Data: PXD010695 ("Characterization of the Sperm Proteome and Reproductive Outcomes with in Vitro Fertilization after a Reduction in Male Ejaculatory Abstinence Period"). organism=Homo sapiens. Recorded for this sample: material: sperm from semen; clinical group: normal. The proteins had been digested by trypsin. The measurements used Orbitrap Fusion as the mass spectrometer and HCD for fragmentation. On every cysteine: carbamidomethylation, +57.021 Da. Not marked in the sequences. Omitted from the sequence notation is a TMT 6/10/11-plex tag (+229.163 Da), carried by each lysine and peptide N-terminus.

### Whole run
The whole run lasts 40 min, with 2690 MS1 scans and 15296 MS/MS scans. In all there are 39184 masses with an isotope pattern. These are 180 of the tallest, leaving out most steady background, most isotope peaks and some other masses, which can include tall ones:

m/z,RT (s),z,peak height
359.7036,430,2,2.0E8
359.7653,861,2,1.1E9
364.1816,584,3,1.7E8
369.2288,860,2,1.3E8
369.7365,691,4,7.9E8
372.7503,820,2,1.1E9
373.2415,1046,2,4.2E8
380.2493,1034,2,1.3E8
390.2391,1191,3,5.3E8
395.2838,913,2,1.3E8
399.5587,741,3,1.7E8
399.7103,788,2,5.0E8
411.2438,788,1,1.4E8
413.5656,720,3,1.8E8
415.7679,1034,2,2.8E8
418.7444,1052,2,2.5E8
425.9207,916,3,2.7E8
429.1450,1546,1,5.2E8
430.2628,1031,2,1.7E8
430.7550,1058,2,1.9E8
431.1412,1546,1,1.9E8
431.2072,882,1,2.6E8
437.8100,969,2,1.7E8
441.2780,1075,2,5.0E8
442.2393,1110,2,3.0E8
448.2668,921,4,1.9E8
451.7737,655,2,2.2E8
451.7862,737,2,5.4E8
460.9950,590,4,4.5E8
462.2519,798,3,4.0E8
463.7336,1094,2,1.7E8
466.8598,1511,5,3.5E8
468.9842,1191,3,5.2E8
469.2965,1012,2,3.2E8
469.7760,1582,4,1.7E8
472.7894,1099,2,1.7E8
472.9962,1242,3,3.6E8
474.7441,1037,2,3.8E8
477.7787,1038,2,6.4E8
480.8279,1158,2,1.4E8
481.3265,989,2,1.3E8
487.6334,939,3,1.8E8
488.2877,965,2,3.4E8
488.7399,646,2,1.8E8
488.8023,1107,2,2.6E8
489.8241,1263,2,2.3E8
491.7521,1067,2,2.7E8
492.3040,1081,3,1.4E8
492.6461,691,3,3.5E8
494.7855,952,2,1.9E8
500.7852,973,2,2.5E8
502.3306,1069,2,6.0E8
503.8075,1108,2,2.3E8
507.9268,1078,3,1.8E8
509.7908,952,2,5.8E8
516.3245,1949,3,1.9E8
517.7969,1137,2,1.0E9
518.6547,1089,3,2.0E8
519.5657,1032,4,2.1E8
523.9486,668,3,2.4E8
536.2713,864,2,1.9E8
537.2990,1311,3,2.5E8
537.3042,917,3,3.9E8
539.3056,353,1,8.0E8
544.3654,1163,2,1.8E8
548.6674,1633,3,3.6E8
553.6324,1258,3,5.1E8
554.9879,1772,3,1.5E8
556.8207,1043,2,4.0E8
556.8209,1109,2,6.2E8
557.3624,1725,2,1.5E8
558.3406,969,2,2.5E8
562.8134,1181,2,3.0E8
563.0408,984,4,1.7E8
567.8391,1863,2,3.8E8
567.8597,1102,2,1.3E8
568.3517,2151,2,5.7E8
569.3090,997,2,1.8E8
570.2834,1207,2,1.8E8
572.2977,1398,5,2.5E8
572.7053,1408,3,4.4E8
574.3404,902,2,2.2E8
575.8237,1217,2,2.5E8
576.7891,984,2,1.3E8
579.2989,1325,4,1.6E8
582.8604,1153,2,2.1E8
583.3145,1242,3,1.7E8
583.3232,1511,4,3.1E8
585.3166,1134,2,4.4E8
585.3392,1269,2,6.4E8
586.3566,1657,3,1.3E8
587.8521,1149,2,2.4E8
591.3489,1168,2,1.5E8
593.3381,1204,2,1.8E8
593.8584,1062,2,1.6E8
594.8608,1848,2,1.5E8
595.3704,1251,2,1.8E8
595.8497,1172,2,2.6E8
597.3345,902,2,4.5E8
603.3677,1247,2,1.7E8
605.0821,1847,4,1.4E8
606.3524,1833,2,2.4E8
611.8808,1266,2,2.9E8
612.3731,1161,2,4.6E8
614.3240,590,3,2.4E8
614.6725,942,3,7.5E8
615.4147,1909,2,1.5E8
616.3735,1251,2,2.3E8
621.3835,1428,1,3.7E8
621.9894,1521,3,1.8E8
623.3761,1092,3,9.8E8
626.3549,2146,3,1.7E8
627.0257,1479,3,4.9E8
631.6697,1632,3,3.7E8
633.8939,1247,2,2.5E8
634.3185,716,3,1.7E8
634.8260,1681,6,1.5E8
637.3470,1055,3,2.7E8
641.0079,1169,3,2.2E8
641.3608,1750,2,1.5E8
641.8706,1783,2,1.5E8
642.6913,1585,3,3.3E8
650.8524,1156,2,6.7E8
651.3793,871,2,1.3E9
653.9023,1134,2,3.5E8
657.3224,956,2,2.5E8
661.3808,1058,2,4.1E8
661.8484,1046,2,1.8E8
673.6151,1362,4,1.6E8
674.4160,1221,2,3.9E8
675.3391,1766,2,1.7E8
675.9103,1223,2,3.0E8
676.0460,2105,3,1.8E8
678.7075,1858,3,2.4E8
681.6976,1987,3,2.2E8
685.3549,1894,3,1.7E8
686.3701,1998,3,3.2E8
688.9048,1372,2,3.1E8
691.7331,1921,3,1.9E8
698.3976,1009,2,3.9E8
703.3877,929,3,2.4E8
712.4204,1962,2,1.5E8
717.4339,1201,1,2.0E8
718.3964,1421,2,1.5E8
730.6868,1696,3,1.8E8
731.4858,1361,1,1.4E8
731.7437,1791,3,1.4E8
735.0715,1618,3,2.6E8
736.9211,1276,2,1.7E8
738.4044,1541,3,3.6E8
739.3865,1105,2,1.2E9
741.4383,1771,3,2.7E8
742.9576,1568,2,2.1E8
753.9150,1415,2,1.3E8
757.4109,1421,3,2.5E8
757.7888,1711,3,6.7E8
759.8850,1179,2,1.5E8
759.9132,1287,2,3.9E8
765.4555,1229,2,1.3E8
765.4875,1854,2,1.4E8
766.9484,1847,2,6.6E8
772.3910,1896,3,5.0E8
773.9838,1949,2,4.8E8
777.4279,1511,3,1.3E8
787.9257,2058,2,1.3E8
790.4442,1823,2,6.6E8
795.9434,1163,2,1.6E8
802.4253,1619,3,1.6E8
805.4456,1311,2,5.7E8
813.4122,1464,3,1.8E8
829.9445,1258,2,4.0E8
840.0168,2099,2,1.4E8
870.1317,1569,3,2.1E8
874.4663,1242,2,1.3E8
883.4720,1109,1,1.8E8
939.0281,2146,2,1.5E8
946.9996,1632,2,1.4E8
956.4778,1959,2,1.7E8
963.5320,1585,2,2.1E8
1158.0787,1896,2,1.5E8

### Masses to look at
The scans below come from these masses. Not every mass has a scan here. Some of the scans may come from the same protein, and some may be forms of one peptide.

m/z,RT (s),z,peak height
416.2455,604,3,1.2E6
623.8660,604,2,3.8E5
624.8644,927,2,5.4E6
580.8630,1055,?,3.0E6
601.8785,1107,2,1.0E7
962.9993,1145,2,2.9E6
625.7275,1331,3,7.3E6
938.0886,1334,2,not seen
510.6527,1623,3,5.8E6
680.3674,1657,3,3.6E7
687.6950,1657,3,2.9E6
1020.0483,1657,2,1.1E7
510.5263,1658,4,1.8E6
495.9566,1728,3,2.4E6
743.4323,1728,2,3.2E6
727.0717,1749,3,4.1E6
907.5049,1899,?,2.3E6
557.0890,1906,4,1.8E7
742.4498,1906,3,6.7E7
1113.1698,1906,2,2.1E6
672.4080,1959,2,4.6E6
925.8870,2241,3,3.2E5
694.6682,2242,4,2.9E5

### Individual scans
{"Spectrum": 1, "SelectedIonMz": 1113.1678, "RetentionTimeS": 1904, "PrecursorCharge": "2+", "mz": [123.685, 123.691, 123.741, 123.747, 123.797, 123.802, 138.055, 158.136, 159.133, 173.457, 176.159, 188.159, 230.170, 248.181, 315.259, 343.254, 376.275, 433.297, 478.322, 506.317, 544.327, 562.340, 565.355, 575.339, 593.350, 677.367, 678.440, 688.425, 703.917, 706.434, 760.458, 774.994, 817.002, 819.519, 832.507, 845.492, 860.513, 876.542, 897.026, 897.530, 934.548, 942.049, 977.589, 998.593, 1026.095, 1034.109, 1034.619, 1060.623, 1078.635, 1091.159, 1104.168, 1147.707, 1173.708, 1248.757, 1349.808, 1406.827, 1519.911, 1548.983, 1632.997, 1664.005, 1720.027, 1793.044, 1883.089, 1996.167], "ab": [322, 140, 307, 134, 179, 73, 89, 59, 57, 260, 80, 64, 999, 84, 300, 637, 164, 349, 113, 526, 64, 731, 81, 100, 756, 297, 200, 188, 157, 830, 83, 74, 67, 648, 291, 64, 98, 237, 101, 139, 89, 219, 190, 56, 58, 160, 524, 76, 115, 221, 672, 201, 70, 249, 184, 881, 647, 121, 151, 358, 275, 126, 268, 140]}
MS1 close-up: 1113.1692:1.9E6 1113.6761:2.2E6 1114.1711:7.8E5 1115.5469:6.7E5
Sequence: LYSILGTTLKDEGK
P(correct): 99%
Lower-ranked matches: nothing close
Source protein: WD repeat-containing protein 1 (WDR1, O75083)
Marked peaks:
y1	376.275
y2	433.297
y3	562.340
y4	677.367
y5	1034.619
y6	1147.707
y7	1248.757
y8	1349.808
y9	1406.827
y9++	703.917
y10	1519.911
y10++	760.458
y11	1632.997
y11++	817.002
y12	1720.027
y12++	860.513
y13	1883.089
y13++	942.049
b1	343.254
b2	506.317
b3	593.350
b4	706.434
b5	819.519
b6	876.542
b7	977.589
b8	1078.635
b10	1548.983
b10++	774.994
b11	1664.005
b11++	832.507
b12	1793.044
b12++	897.026
y3-H2O	544.327
b3-H2O	575.339
b4-H2O	688.425
b8-H2O	1060.623
b9-H2O	1173.708
a1	315.259
a2	478.322
a3	565.355
a4	678.440
prec-H2O++	1104.168
tag ion	230.170
b12++ isotope	897.530

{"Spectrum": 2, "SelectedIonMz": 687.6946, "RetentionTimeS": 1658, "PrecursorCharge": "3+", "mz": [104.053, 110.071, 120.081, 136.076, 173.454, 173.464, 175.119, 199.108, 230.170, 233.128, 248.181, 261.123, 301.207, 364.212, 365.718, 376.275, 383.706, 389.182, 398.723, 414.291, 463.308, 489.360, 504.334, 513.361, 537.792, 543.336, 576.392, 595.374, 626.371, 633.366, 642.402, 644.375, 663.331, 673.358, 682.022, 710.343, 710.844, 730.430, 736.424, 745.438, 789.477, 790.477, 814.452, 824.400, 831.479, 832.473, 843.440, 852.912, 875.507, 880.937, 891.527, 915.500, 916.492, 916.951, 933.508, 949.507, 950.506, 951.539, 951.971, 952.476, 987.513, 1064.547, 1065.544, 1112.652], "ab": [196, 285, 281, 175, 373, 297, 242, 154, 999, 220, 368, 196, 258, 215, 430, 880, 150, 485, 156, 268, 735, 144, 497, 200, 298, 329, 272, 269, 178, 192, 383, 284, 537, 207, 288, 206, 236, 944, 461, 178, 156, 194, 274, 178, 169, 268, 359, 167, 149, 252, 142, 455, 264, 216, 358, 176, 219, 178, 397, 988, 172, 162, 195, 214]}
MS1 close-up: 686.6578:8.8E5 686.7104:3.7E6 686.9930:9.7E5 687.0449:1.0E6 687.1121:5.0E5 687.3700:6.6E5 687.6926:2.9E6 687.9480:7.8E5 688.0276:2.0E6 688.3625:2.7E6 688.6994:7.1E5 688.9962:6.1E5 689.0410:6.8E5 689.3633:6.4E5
Sequence: ALVEFTNSPDCLSK, carrying a sodium ion in place of a proton (+21.982 Da) at an undetermined site
P(correct): 90%
Lower-ranked matches: nothing close
Source protein: Exportin-7 (XPO7, Q9UIA9)
Marked peaks:
y1	376.275
y2	463.308
y3	576.392
y4	736.424
y10++	710.343
y12++	824.400
y13++	880.937
b1	301.207
b2	414.291
b3	513.361
b4	642.402
b5	789.477
y6-H2O	952.476
prec-NH3+++	682.022
immonium F	120.081
tag ion	230.170
y10++ isotope	710.844

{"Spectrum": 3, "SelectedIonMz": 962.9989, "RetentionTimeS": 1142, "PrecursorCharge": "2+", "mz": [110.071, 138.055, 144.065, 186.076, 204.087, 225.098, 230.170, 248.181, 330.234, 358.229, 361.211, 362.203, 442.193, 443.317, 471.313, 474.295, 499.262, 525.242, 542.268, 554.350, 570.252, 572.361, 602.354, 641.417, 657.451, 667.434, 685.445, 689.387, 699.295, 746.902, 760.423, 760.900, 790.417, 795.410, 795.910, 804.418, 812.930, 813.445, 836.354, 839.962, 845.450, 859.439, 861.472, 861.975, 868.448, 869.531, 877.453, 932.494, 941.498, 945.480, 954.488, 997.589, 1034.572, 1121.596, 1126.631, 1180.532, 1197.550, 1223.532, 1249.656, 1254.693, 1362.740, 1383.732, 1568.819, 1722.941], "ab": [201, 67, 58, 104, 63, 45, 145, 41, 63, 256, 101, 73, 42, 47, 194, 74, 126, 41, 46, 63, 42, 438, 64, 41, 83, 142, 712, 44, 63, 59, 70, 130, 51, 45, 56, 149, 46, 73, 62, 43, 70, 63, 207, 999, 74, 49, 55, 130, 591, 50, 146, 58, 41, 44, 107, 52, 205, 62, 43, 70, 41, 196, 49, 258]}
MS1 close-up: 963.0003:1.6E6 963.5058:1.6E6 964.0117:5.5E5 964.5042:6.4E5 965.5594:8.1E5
Sequence: unidentified

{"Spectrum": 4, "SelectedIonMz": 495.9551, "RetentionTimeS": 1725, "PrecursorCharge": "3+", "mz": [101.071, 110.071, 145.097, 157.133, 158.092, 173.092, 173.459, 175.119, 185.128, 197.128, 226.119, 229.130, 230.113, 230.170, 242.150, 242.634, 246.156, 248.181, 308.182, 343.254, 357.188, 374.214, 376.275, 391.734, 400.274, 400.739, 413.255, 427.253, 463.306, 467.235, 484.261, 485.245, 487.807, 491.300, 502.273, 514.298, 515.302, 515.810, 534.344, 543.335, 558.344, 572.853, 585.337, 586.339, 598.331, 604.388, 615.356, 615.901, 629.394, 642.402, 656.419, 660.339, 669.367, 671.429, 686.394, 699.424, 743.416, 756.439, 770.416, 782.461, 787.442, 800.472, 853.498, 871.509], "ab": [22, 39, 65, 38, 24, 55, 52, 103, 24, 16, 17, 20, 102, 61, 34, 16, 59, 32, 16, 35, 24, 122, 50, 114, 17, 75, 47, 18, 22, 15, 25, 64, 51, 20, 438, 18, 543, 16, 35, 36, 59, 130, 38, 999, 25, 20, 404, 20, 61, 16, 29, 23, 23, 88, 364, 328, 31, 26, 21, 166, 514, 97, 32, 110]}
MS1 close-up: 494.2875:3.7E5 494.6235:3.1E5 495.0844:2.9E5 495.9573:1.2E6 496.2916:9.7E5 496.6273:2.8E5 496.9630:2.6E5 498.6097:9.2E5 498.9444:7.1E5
Sequence: LGDAITALQQAR
P(correct): 99%
Lower-ranked matches: nothing close
Source protein: Tetratricopeptide repeat protein 21B (TTC21B, Q7Z4L5)
Marked peaks:
y1	175.119
y2	246.156
y3	374.214
y4	502.273
y5	615.356
y5++	308.182
y6	686.394
y7	787.442
b1	343.254
b2	400.274
b3	515.302
b4	586.339
b5	699.424
b6	800.472
b7	871.509
y1-NH3	158.092
y2-NH3	229.130
y3-NH3	357.188
y4-H2O	484.261
y4-NH3	485.245
y5-NH3	598.331
y6-NH3	669.367
y7-NH3	770.416
b6-H2O	782.461
b7-H2O	853.498
a4	558.344
a5	671.429
internal-TA-CO	145.097
internal-AI-CO	157.133
internal-TA	173.092
internal-AI	185.128
internal-LQ	242.150
immonium Q	101.071
tag ion	230.170

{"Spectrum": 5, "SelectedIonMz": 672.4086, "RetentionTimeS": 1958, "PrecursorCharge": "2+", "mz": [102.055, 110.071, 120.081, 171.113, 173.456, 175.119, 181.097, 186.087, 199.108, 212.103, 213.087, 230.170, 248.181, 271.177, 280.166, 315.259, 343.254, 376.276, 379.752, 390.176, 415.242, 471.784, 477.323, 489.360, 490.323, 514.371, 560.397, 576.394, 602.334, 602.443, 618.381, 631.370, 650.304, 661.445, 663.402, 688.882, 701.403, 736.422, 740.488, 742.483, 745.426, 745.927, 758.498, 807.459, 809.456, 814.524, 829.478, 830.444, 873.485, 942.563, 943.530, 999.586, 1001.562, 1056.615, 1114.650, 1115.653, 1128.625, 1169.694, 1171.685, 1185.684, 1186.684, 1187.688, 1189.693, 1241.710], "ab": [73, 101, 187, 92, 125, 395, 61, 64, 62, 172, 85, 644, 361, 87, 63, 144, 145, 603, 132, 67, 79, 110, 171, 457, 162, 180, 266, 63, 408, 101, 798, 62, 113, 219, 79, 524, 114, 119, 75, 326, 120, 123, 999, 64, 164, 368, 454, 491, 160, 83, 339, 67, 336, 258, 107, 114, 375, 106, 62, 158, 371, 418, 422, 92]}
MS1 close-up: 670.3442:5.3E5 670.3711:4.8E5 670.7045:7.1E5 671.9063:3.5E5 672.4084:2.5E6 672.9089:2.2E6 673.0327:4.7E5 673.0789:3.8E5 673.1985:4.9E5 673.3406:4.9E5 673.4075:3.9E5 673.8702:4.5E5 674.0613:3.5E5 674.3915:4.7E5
Sequence: IGSDVELLLR
P(correct): 99%
Lower-ranked matches: nothing close
Source protein: Complex III assembly factor LYRM7 (LYRM7, Q5U5X0)
Marked peaks:
y1	175.119
y4	514.371
y6	742.483
y9	1001.562
b1	343.254
b4	602.334
b5	701.403
b6	830.444
b7	943.530
b8	1056.615
b9	1169.694
y2-NH3	271.177
a1	315.259
prec-H2O++	663.402
immonium E	102.055
tag ion	230.170

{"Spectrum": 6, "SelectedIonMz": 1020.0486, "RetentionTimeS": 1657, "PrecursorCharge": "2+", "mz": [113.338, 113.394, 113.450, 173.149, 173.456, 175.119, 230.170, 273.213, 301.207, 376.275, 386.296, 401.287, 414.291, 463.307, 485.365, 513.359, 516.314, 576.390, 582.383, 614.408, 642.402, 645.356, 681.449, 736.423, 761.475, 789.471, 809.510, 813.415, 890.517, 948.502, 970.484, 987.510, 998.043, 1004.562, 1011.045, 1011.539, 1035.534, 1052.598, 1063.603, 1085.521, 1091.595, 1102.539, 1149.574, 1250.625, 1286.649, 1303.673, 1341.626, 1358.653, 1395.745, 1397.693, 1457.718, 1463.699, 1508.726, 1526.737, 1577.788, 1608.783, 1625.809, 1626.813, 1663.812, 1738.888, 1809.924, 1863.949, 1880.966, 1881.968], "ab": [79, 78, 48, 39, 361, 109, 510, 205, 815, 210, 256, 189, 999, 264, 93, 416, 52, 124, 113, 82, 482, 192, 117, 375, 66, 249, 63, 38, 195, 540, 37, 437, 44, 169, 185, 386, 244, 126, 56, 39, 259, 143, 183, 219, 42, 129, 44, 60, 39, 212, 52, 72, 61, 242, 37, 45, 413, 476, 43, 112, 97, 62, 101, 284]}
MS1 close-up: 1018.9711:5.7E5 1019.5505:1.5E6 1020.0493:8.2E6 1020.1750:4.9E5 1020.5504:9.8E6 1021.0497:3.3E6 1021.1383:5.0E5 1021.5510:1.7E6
Relative to scan 2, the neutral mass is about 21.98 Da lighter. The peaks in common include scan 2's b2, b3, b4, b5, y1, y2, y3 and y4.
Sequence: ALVEFTNSPDCLSK
P(correct): 99%
Lower-ranked matches: nothing close
Source protein: Exportin-7 (XPO7, Q9UIA9)
Marked peaks:
y1	376.275
y2	463.307
y3	576.390
y4	736.423
y6	948.502
y7	1035.534
y8	1149.574
y9	1250.625
y10	1397.693
y11	1526.737
y12	1625.809
y13	1738.888
b1	301.207
b2	414.291
b3	513.359
b4	642.402
b5	789.471
b6	890.517
b7	1004.562
b8	1091.595
b10	1303.673
b11	1463.699
b13	1663.812
y11-H2O	1508.726
y12-NH3	1608.783
b10-NH3	1286.649
a1	273.213
a2	386.296
a3	485.365
a4	614.408
a5	761.475
a8	1063.603
prec-H2O++	1011.045
prec-NH3++	1011.539
tag ion	230.170
y12 isotope	1626.813

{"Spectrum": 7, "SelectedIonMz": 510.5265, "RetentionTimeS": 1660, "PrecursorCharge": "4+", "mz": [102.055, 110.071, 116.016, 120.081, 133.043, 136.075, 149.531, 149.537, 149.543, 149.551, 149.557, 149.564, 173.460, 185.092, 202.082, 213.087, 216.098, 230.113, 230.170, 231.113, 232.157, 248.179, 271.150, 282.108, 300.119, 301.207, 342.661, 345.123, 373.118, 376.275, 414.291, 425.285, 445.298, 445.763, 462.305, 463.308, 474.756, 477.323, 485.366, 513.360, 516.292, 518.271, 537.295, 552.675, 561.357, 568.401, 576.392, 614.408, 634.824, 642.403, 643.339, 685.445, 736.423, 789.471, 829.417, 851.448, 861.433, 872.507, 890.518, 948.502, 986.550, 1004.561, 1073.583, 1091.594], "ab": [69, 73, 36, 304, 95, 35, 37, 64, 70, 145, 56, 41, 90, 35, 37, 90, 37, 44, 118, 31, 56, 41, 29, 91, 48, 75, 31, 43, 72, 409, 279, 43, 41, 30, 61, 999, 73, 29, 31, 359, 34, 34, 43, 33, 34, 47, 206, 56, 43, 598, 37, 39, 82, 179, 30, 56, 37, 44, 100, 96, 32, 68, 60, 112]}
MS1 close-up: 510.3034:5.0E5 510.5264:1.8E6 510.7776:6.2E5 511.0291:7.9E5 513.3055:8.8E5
Same neutral mass as scan 6, in a different charge state and at about the same time. The peaks in common include scan 6's b6, b7, b8, y1, y2, y3, y4 and y6.
Sequence: ALVEFTNSPDCLSK
P(correct): 99%
Lower-ranked matches: nothing close
Source protein: Exportin-7 (XPO7, Q9UIA9)
Marked peaks:
y1	376.275
y2	463.308
y2++	232.157
y3	576.392
y4	736.423
y5	851.448
y6	948.502
y6++	474.756
y7++	518.271
b1	301.207
b2	414.291
b3	513.360
b4	642.403
b5	789.471
b6	890.518
b7	1004.561
b8	1091.594
y2-H2O	445.298
y13-NH3++	861.433
b6-H2O	872.507
b7-H2O	986.550
b8-H2O	1073.583
a3	485.366
a4	614.408
internal-SP	185.092
internal-NS	202.082
internal-PD	213.087
internal-TN	216.098
internal-SPD-H2O	282.108
internal-SPD	300.119
internal-PDC	373.118
immonium E	102.055
immonium F	120.081
immonium C(cam)	133.043
tag ion	230.170

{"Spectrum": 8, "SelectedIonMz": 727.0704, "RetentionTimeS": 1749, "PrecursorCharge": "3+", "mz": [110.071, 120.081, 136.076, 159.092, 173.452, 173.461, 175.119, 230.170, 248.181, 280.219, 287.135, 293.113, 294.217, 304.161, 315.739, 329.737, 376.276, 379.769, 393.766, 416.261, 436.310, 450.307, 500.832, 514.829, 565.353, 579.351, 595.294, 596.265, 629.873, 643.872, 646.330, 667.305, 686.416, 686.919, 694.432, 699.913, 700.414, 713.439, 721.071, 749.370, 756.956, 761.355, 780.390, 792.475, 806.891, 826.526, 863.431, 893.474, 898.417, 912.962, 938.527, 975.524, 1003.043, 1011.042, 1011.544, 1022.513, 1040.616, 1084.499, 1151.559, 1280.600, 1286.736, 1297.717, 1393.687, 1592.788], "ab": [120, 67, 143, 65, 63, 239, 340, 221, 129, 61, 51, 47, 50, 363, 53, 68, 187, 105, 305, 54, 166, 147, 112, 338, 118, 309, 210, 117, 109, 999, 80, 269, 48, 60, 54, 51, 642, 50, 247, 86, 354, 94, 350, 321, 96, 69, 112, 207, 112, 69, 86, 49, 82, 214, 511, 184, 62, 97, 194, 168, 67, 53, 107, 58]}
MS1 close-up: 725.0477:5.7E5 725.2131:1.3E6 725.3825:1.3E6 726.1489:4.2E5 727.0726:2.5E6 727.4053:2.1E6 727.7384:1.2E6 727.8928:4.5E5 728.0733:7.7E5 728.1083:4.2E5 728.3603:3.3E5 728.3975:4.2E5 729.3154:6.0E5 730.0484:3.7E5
Sequence: KAQLEEEIIAYEER
P(correct): 99%
Lower-ranked matches: nothing close
Source protein: Polyamine-modulated factor 1-binding protein 1 (PMFBP1, Q8TBY8)
Marked peaks:
y1	175.119
y2	304.161
y4	596.265
y5	667.305
y6	780.390
y7	893.474
y8	1022.513
y9	1151.559
y10	1280.600
y11	1393.687
y13	1592.788
b1++	294.217
b2++	329.737
b3++	393.766
b4++	450.307
b5++	514.829
b6++	579.351
b7	1286.736
b7++	643.872
b8++	700.414
b9++	756.956
b10++	792.475
b12++	938.527
b13++	1003.043
y2-NH3	287.135
prec-H2O+++	721.071
internal-YE	293.113
immonium Y	136.076
tag ion	230.170

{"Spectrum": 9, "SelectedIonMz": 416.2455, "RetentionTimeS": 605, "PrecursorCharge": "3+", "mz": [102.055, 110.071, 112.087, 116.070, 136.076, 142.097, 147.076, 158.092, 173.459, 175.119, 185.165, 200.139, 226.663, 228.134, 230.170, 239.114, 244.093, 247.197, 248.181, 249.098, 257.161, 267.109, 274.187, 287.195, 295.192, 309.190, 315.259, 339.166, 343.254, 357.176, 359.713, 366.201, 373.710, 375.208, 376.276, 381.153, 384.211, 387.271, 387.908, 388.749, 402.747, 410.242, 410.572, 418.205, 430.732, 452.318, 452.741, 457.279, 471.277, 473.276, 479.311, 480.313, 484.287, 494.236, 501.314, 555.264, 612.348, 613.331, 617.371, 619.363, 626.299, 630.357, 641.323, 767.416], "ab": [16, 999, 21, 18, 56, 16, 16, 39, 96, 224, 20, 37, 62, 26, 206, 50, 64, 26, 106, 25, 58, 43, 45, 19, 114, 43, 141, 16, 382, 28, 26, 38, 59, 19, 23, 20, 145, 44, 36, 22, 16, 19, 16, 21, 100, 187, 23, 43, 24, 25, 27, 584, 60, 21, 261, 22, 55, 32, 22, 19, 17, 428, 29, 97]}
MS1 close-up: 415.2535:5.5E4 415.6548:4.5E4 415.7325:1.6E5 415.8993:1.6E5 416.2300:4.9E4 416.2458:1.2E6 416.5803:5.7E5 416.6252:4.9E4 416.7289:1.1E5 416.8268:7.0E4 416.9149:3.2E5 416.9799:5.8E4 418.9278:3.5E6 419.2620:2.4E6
Sequence: LHHENIVR
P(correct): 99%
Lower-ranked matches: nothing close
Source protein: eIF-2-alpha kinase GCN2 (EIF2AK4, Q9P2K8)
Marked peaks:
y1	175.119
y2	274.187
y3	387.271
y4	501.314
y5	630.357
y6	767.416
y6++	384.211
y7++	452.741
b1	343.254
b2	480.313
b3	617.371
b3++	309.190
b4++	373.710
b5++	430.732
y1-NH3	158.092
y2-NH3	257.161
y4-NH3	484.287
y5-H2O	612.348
y5-NH3	613.331
y6-H2O++	375.208
a1	315.259
a2	452.318
prec-H2O+++	410.242
prec-NH3+++	410.572
internal-NI-CO	200.139
internal-NI	228.134
internal-HE-CO	239.114
internal-EN	244.093
internal-HE-H2O	249.098
internal-HE	267.109
internal-ENI-H2O	339.166
internal-ENI	357.176
internal-HEN	381.153
internal-HENI	494.236
immonium E	102.055
immonium H	110.071
immonium R-NH3	112.087
tag ion	230.170

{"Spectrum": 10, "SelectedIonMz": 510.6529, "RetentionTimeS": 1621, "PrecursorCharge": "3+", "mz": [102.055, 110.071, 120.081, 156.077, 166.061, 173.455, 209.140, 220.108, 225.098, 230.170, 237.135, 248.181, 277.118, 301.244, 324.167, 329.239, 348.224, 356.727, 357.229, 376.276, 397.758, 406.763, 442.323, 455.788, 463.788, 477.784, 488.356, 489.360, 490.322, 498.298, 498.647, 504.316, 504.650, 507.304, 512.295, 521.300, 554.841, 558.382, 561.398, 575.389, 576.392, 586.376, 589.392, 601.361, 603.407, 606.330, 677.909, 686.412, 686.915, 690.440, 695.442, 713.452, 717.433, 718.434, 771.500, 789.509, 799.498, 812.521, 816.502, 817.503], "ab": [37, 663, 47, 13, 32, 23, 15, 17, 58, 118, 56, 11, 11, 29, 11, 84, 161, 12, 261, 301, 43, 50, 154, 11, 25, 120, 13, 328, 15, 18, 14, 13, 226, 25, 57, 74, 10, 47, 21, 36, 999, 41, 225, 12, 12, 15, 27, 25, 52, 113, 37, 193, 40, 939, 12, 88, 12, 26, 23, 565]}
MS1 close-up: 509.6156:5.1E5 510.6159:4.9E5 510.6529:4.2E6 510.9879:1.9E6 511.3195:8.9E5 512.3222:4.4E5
Sequence: VLFEVHSLK
P(correct): 99%
Lower-ranked matches: nothing close
Source protein: Nuclear receptor-binding protein 2 (NRBP2, Q9NSY0)
Marked peaks:
y1	376.276
y2	489.360
y3	576.392
y4	713.452
y4++	357.229
y5	812.521
y5++	406.763
y8++	601.361
b1	329.239
b2	442.323
b3	589.392
b4	718.434
b5	817.503
b6++	477.784
b7++	521.300
y3-H2O	558.382
y4-H2O	695.442
y4-H2O++	348.224
y5-H2O++	397.758
b5-H2O	799.498
b7-H2O++	512.295
a1	301.244
a3	561.398
a4	690.440
a5	789.509
prec-H2O+++	504.650
internal-VH-CO	209.140
internal-HS	225.098
internal-VH	237.135
internal-FE	277.118
internal-VHS	324.167
immonium E	102.055
immonium H	110.071
immonium F	120.081
tag ion	230.170

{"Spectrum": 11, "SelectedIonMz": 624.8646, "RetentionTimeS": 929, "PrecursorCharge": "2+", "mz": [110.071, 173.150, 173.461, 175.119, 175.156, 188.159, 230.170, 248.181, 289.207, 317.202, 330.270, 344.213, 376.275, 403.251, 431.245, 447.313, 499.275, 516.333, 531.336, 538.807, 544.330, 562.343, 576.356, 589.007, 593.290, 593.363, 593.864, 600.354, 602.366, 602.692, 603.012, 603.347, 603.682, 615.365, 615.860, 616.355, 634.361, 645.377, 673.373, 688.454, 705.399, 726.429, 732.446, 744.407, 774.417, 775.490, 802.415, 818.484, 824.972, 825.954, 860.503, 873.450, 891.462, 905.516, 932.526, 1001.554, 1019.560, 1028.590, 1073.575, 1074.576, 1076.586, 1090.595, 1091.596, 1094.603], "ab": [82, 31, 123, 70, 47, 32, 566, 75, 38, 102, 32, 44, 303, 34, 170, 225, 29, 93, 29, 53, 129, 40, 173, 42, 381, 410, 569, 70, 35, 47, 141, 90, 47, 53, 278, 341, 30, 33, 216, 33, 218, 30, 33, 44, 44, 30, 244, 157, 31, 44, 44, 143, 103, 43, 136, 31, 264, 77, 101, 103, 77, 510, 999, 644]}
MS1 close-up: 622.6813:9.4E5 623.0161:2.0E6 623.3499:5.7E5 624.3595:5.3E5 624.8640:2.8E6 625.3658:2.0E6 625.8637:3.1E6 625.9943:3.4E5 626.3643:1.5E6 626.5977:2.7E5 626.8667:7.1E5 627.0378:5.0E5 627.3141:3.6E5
Sequence: NSLEEAK
P(correct): 99%
Lower-ranked matches: nothing close
Source protein: Polyamine-modulated factor 1-binding protein 1 (PMFBP1, Q8TBY8)
Marked peaks:
y1	376.275
y2	447.313
y3	576.356
y4	705.399
y5	818.484
y6	905.516
b1	344.213
b2	431.245
b3	544.330
b4	673.373
b5	802.415
b6	873.450
a2	403.251
a3	516.333
a4	645.377
a5	774.417
prec-H2O++	615.860
prec-NH3++	616.355
tag ion	230.170

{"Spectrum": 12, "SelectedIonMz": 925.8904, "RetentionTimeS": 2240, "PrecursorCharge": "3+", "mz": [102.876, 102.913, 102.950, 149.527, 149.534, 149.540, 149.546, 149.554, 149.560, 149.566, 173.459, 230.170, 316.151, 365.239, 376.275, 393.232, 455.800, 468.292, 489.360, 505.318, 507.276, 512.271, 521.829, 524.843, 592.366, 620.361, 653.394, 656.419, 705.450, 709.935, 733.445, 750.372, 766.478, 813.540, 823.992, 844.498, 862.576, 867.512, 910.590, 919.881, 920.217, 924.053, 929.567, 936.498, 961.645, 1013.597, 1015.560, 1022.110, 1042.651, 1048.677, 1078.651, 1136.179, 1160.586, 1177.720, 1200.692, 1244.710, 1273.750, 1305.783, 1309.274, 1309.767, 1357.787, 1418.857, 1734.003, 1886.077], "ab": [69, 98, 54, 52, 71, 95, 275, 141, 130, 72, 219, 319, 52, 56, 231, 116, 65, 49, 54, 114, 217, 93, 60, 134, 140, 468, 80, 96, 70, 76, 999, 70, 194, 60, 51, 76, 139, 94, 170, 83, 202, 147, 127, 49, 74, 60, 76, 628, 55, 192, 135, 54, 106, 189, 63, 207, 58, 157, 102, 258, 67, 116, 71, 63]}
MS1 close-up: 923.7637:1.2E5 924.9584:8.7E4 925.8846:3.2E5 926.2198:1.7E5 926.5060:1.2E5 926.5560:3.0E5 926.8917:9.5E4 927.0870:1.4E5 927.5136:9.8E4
Sequence: YNIIPVLSDILQESVKEK
P(correct): 99%
Lower-ranked matches: nothing close
Source protein: V-type proton ATPase subunit H (ATP6V1H, Q9UI12)
Marked peaks:
y1	376.275
y2	505.318
y3	862.576
y4	961.645
y5	1048.677
y5++	524.843
y6	1177.720
y7	1305.783
y7++	653.394
y8	1418.857
y8++	709.935
y9++	766.478
y10++	823.992
y11	1734.003
y11++	867.512
y12++	924.053
y14++	1022.110
y15++	1078.651
b1	393.232
b2	507.276
b3	620.361
b4	733.445
b6	929.567
b7	1042.651
b9	1244.710
b10	1357.787
b16++	1136.179
b17++	1200.692
y14-NH3++	1013.597
a1	365.239
a3	592.366
a4	705.450
prec-H2O+++	919.881
prec-NH3+++	920.217
internal-LSD	316.151
internal-PVLSD	512.271
tag ion	230.170

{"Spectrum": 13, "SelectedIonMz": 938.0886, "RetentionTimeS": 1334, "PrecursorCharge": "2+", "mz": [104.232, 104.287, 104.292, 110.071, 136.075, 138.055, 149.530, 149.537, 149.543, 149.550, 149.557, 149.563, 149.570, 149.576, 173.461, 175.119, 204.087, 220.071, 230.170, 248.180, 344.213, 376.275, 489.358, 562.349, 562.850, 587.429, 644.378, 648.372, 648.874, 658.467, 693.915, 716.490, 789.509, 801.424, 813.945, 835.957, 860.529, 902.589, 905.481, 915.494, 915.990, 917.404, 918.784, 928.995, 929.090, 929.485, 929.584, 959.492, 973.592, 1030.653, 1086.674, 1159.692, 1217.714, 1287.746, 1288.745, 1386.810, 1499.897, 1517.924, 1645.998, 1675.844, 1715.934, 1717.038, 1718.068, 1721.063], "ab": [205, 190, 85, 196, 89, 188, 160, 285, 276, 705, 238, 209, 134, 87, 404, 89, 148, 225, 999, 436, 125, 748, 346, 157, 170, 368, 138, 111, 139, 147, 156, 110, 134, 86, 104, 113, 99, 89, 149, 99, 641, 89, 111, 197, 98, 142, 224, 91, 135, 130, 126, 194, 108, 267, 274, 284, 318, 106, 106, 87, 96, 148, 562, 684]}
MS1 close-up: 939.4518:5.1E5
Sequence: KAMLQEQVLK
P(correct): 99%
Lower-ranked matches: nothing close
Source protein: Interferon-inducible GTPase 5 (IRGC, Q6NXR0)
Marked peaks:
y1	376.275
y2	489.358
y4	716.490
y6	973.592
y7	1086.674
y8	1217.714
y9	1288.745
b1	587.429
b2	658.467
b3	789.509
b4	902.589
b5	1030.653
b6	1159.692
b7	1287.746
b7++	644.378
b8	1386.810
b8++	693.915
b9	1499.897
prec-H2O++	929.090
prec-NH3++	929.584
tag ion	230.170

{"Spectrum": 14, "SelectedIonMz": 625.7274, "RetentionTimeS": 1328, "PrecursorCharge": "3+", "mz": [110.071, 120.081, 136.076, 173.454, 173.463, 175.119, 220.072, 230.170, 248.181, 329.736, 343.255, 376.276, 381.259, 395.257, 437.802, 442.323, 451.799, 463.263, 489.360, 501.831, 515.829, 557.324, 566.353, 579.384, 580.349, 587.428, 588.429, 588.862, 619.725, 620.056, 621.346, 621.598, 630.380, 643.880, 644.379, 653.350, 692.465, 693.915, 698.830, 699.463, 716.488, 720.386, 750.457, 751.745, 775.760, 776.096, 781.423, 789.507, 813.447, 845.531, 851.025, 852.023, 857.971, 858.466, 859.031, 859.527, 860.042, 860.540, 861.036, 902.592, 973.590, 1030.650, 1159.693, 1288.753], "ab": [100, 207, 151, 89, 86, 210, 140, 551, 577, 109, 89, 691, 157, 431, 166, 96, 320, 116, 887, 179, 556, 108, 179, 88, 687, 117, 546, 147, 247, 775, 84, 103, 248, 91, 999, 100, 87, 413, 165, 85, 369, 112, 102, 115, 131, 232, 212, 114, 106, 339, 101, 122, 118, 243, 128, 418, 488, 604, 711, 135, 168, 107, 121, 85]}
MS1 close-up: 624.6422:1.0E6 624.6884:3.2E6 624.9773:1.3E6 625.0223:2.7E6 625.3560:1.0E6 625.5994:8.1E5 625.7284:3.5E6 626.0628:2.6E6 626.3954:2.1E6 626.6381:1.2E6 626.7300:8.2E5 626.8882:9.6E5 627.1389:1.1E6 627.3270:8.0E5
The same neutral mass as scan 13, at another charge and at about the same time. The peaks in common include that scan's b6, b7++, b8++, y1, y2, y4, y6 and y9.
Sequence: KAMLQEQVLK
P(correct): 99%
Lower-ranked matches: nothing close
Source protein: Interferon-inducible GTPase 5 (IRGC, Q6NXR0)
Marked peaks:
y1	376.276
y2	489.360
y3	588.429
y4	716.488
y5	845.531
y6	973.590
y9	1288.753
b1	587.428
b2++	329.736
b3	789.507
b3++	395.257
b4	902.592
b4++	451.799
b5	1030.650
b5++	515.829
b6	1159.693
b6++	580.349
b7++	644.379
b8++	693.915
b9++	750.457
y4-NH3	699.463
prec-H2O+++	619.725
prec-NH3+++	620.056
tag ion	230.170

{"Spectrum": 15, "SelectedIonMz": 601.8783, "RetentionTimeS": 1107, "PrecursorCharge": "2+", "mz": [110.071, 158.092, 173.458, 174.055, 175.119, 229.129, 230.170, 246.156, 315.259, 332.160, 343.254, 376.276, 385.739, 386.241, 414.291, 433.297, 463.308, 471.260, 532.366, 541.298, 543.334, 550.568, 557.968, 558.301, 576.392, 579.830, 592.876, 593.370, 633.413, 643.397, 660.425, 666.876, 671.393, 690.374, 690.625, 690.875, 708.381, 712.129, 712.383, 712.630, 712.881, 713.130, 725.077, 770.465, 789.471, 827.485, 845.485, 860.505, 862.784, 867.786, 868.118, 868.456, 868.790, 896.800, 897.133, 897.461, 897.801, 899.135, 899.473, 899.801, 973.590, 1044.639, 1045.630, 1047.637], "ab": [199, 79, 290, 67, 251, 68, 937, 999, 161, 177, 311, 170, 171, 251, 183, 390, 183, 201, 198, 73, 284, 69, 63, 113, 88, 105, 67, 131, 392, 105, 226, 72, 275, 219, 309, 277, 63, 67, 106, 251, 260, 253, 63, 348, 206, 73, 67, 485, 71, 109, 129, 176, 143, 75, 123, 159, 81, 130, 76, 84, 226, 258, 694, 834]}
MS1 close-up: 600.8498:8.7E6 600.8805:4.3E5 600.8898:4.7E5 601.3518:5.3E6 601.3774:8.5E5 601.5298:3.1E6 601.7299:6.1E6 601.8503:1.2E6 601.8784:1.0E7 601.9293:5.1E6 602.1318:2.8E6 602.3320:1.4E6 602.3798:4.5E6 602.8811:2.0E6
Sequence: LAEQVGK
P(correct): 99%
Lower-ranked matches: nothing close
Source protein: Interferon-inducible GTPase 5 (IRGC, Q6NXR0)
Marked peaks:
y1	376.276
y2	433.297
y3	532.366
y4	660.425
y5	789.471
y6	860.505
b1	343.254
b2	414.291
b3	543.334
b4	671.393
b5	770.465
b6	827.485
y4-NH3	643.397
a1	315.259
prec-H2O++	592.876
prec-NH3++	593.370
tag ion	230.170

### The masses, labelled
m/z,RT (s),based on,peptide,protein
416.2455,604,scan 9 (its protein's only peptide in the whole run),LHHENIVR,EIF2AK4 (rests on one peptide)
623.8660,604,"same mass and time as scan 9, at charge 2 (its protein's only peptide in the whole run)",LHHENIVR,EIF2AK4 (rests on one peptide)
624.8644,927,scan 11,NSLEEAK,PMFBP1
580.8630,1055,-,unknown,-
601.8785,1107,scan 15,LAEQVGK,IRGC
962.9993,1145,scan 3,unknown,-
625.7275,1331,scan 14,KAMLQEQVLK,IRGC
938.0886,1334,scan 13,KAMLQEQVLK,IRGC
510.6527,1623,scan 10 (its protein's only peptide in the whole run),VLFEVHSLK,NRBP2 (rests on one peptide)
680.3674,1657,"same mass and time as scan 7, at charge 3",ALVEFTNSPDCLSK,XPO7
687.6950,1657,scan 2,"ALVEFTNSPDCLSK plus a sodium ion in place of a proton (+21.982 Da), site not determined",XPO7
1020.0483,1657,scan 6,ALVEFTNSPDCLSK,XPO7
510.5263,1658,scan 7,ALVEFTNSPDCLSK,XPO7
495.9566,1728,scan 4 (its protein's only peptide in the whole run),LGDAITALQQAR,TTC21B (rests on one peptide)
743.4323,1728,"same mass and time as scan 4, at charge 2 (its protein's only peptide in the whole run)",LGDAITALQQAR,TTC21B (rests on one peptide)
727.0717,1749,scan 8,KAQLEEEIIAYEER,PMFBP1
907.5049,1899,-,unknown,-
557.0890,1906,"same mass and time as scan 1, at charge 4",LYSILGTTLKDEGK,WDR1
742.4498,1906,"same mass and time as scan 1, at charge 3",LYSILGTTLKDEGK,WDR1
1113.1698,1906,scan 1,LYSILGTTLKDEGK,WDR1
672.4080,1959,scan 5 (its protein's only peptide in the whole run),IGSDVELLLR,LYRM7 (rests on one peptide)
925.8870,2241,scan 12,YNIIPVLSDILQESVKEK,ATP6V1H
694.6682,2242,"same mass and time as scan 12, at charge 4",YNIIPVLSDILQESVKEK,ATP6V1H

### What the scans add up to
- Scans 8 and 11: 2 peptides of Polyamine-modulated factor 1-binding protein 1 (PMFBP1, Q8TBY8). These scans cover residues 470-476 and 773-786 of its 1007 residues.
- Scans 13, 14 and 15: 2 peptides of Interferon-inducible GTPase 5 (IRGC, Q6NXR0). These scans cover residues 260-269 and 315-321 of its 463 residues.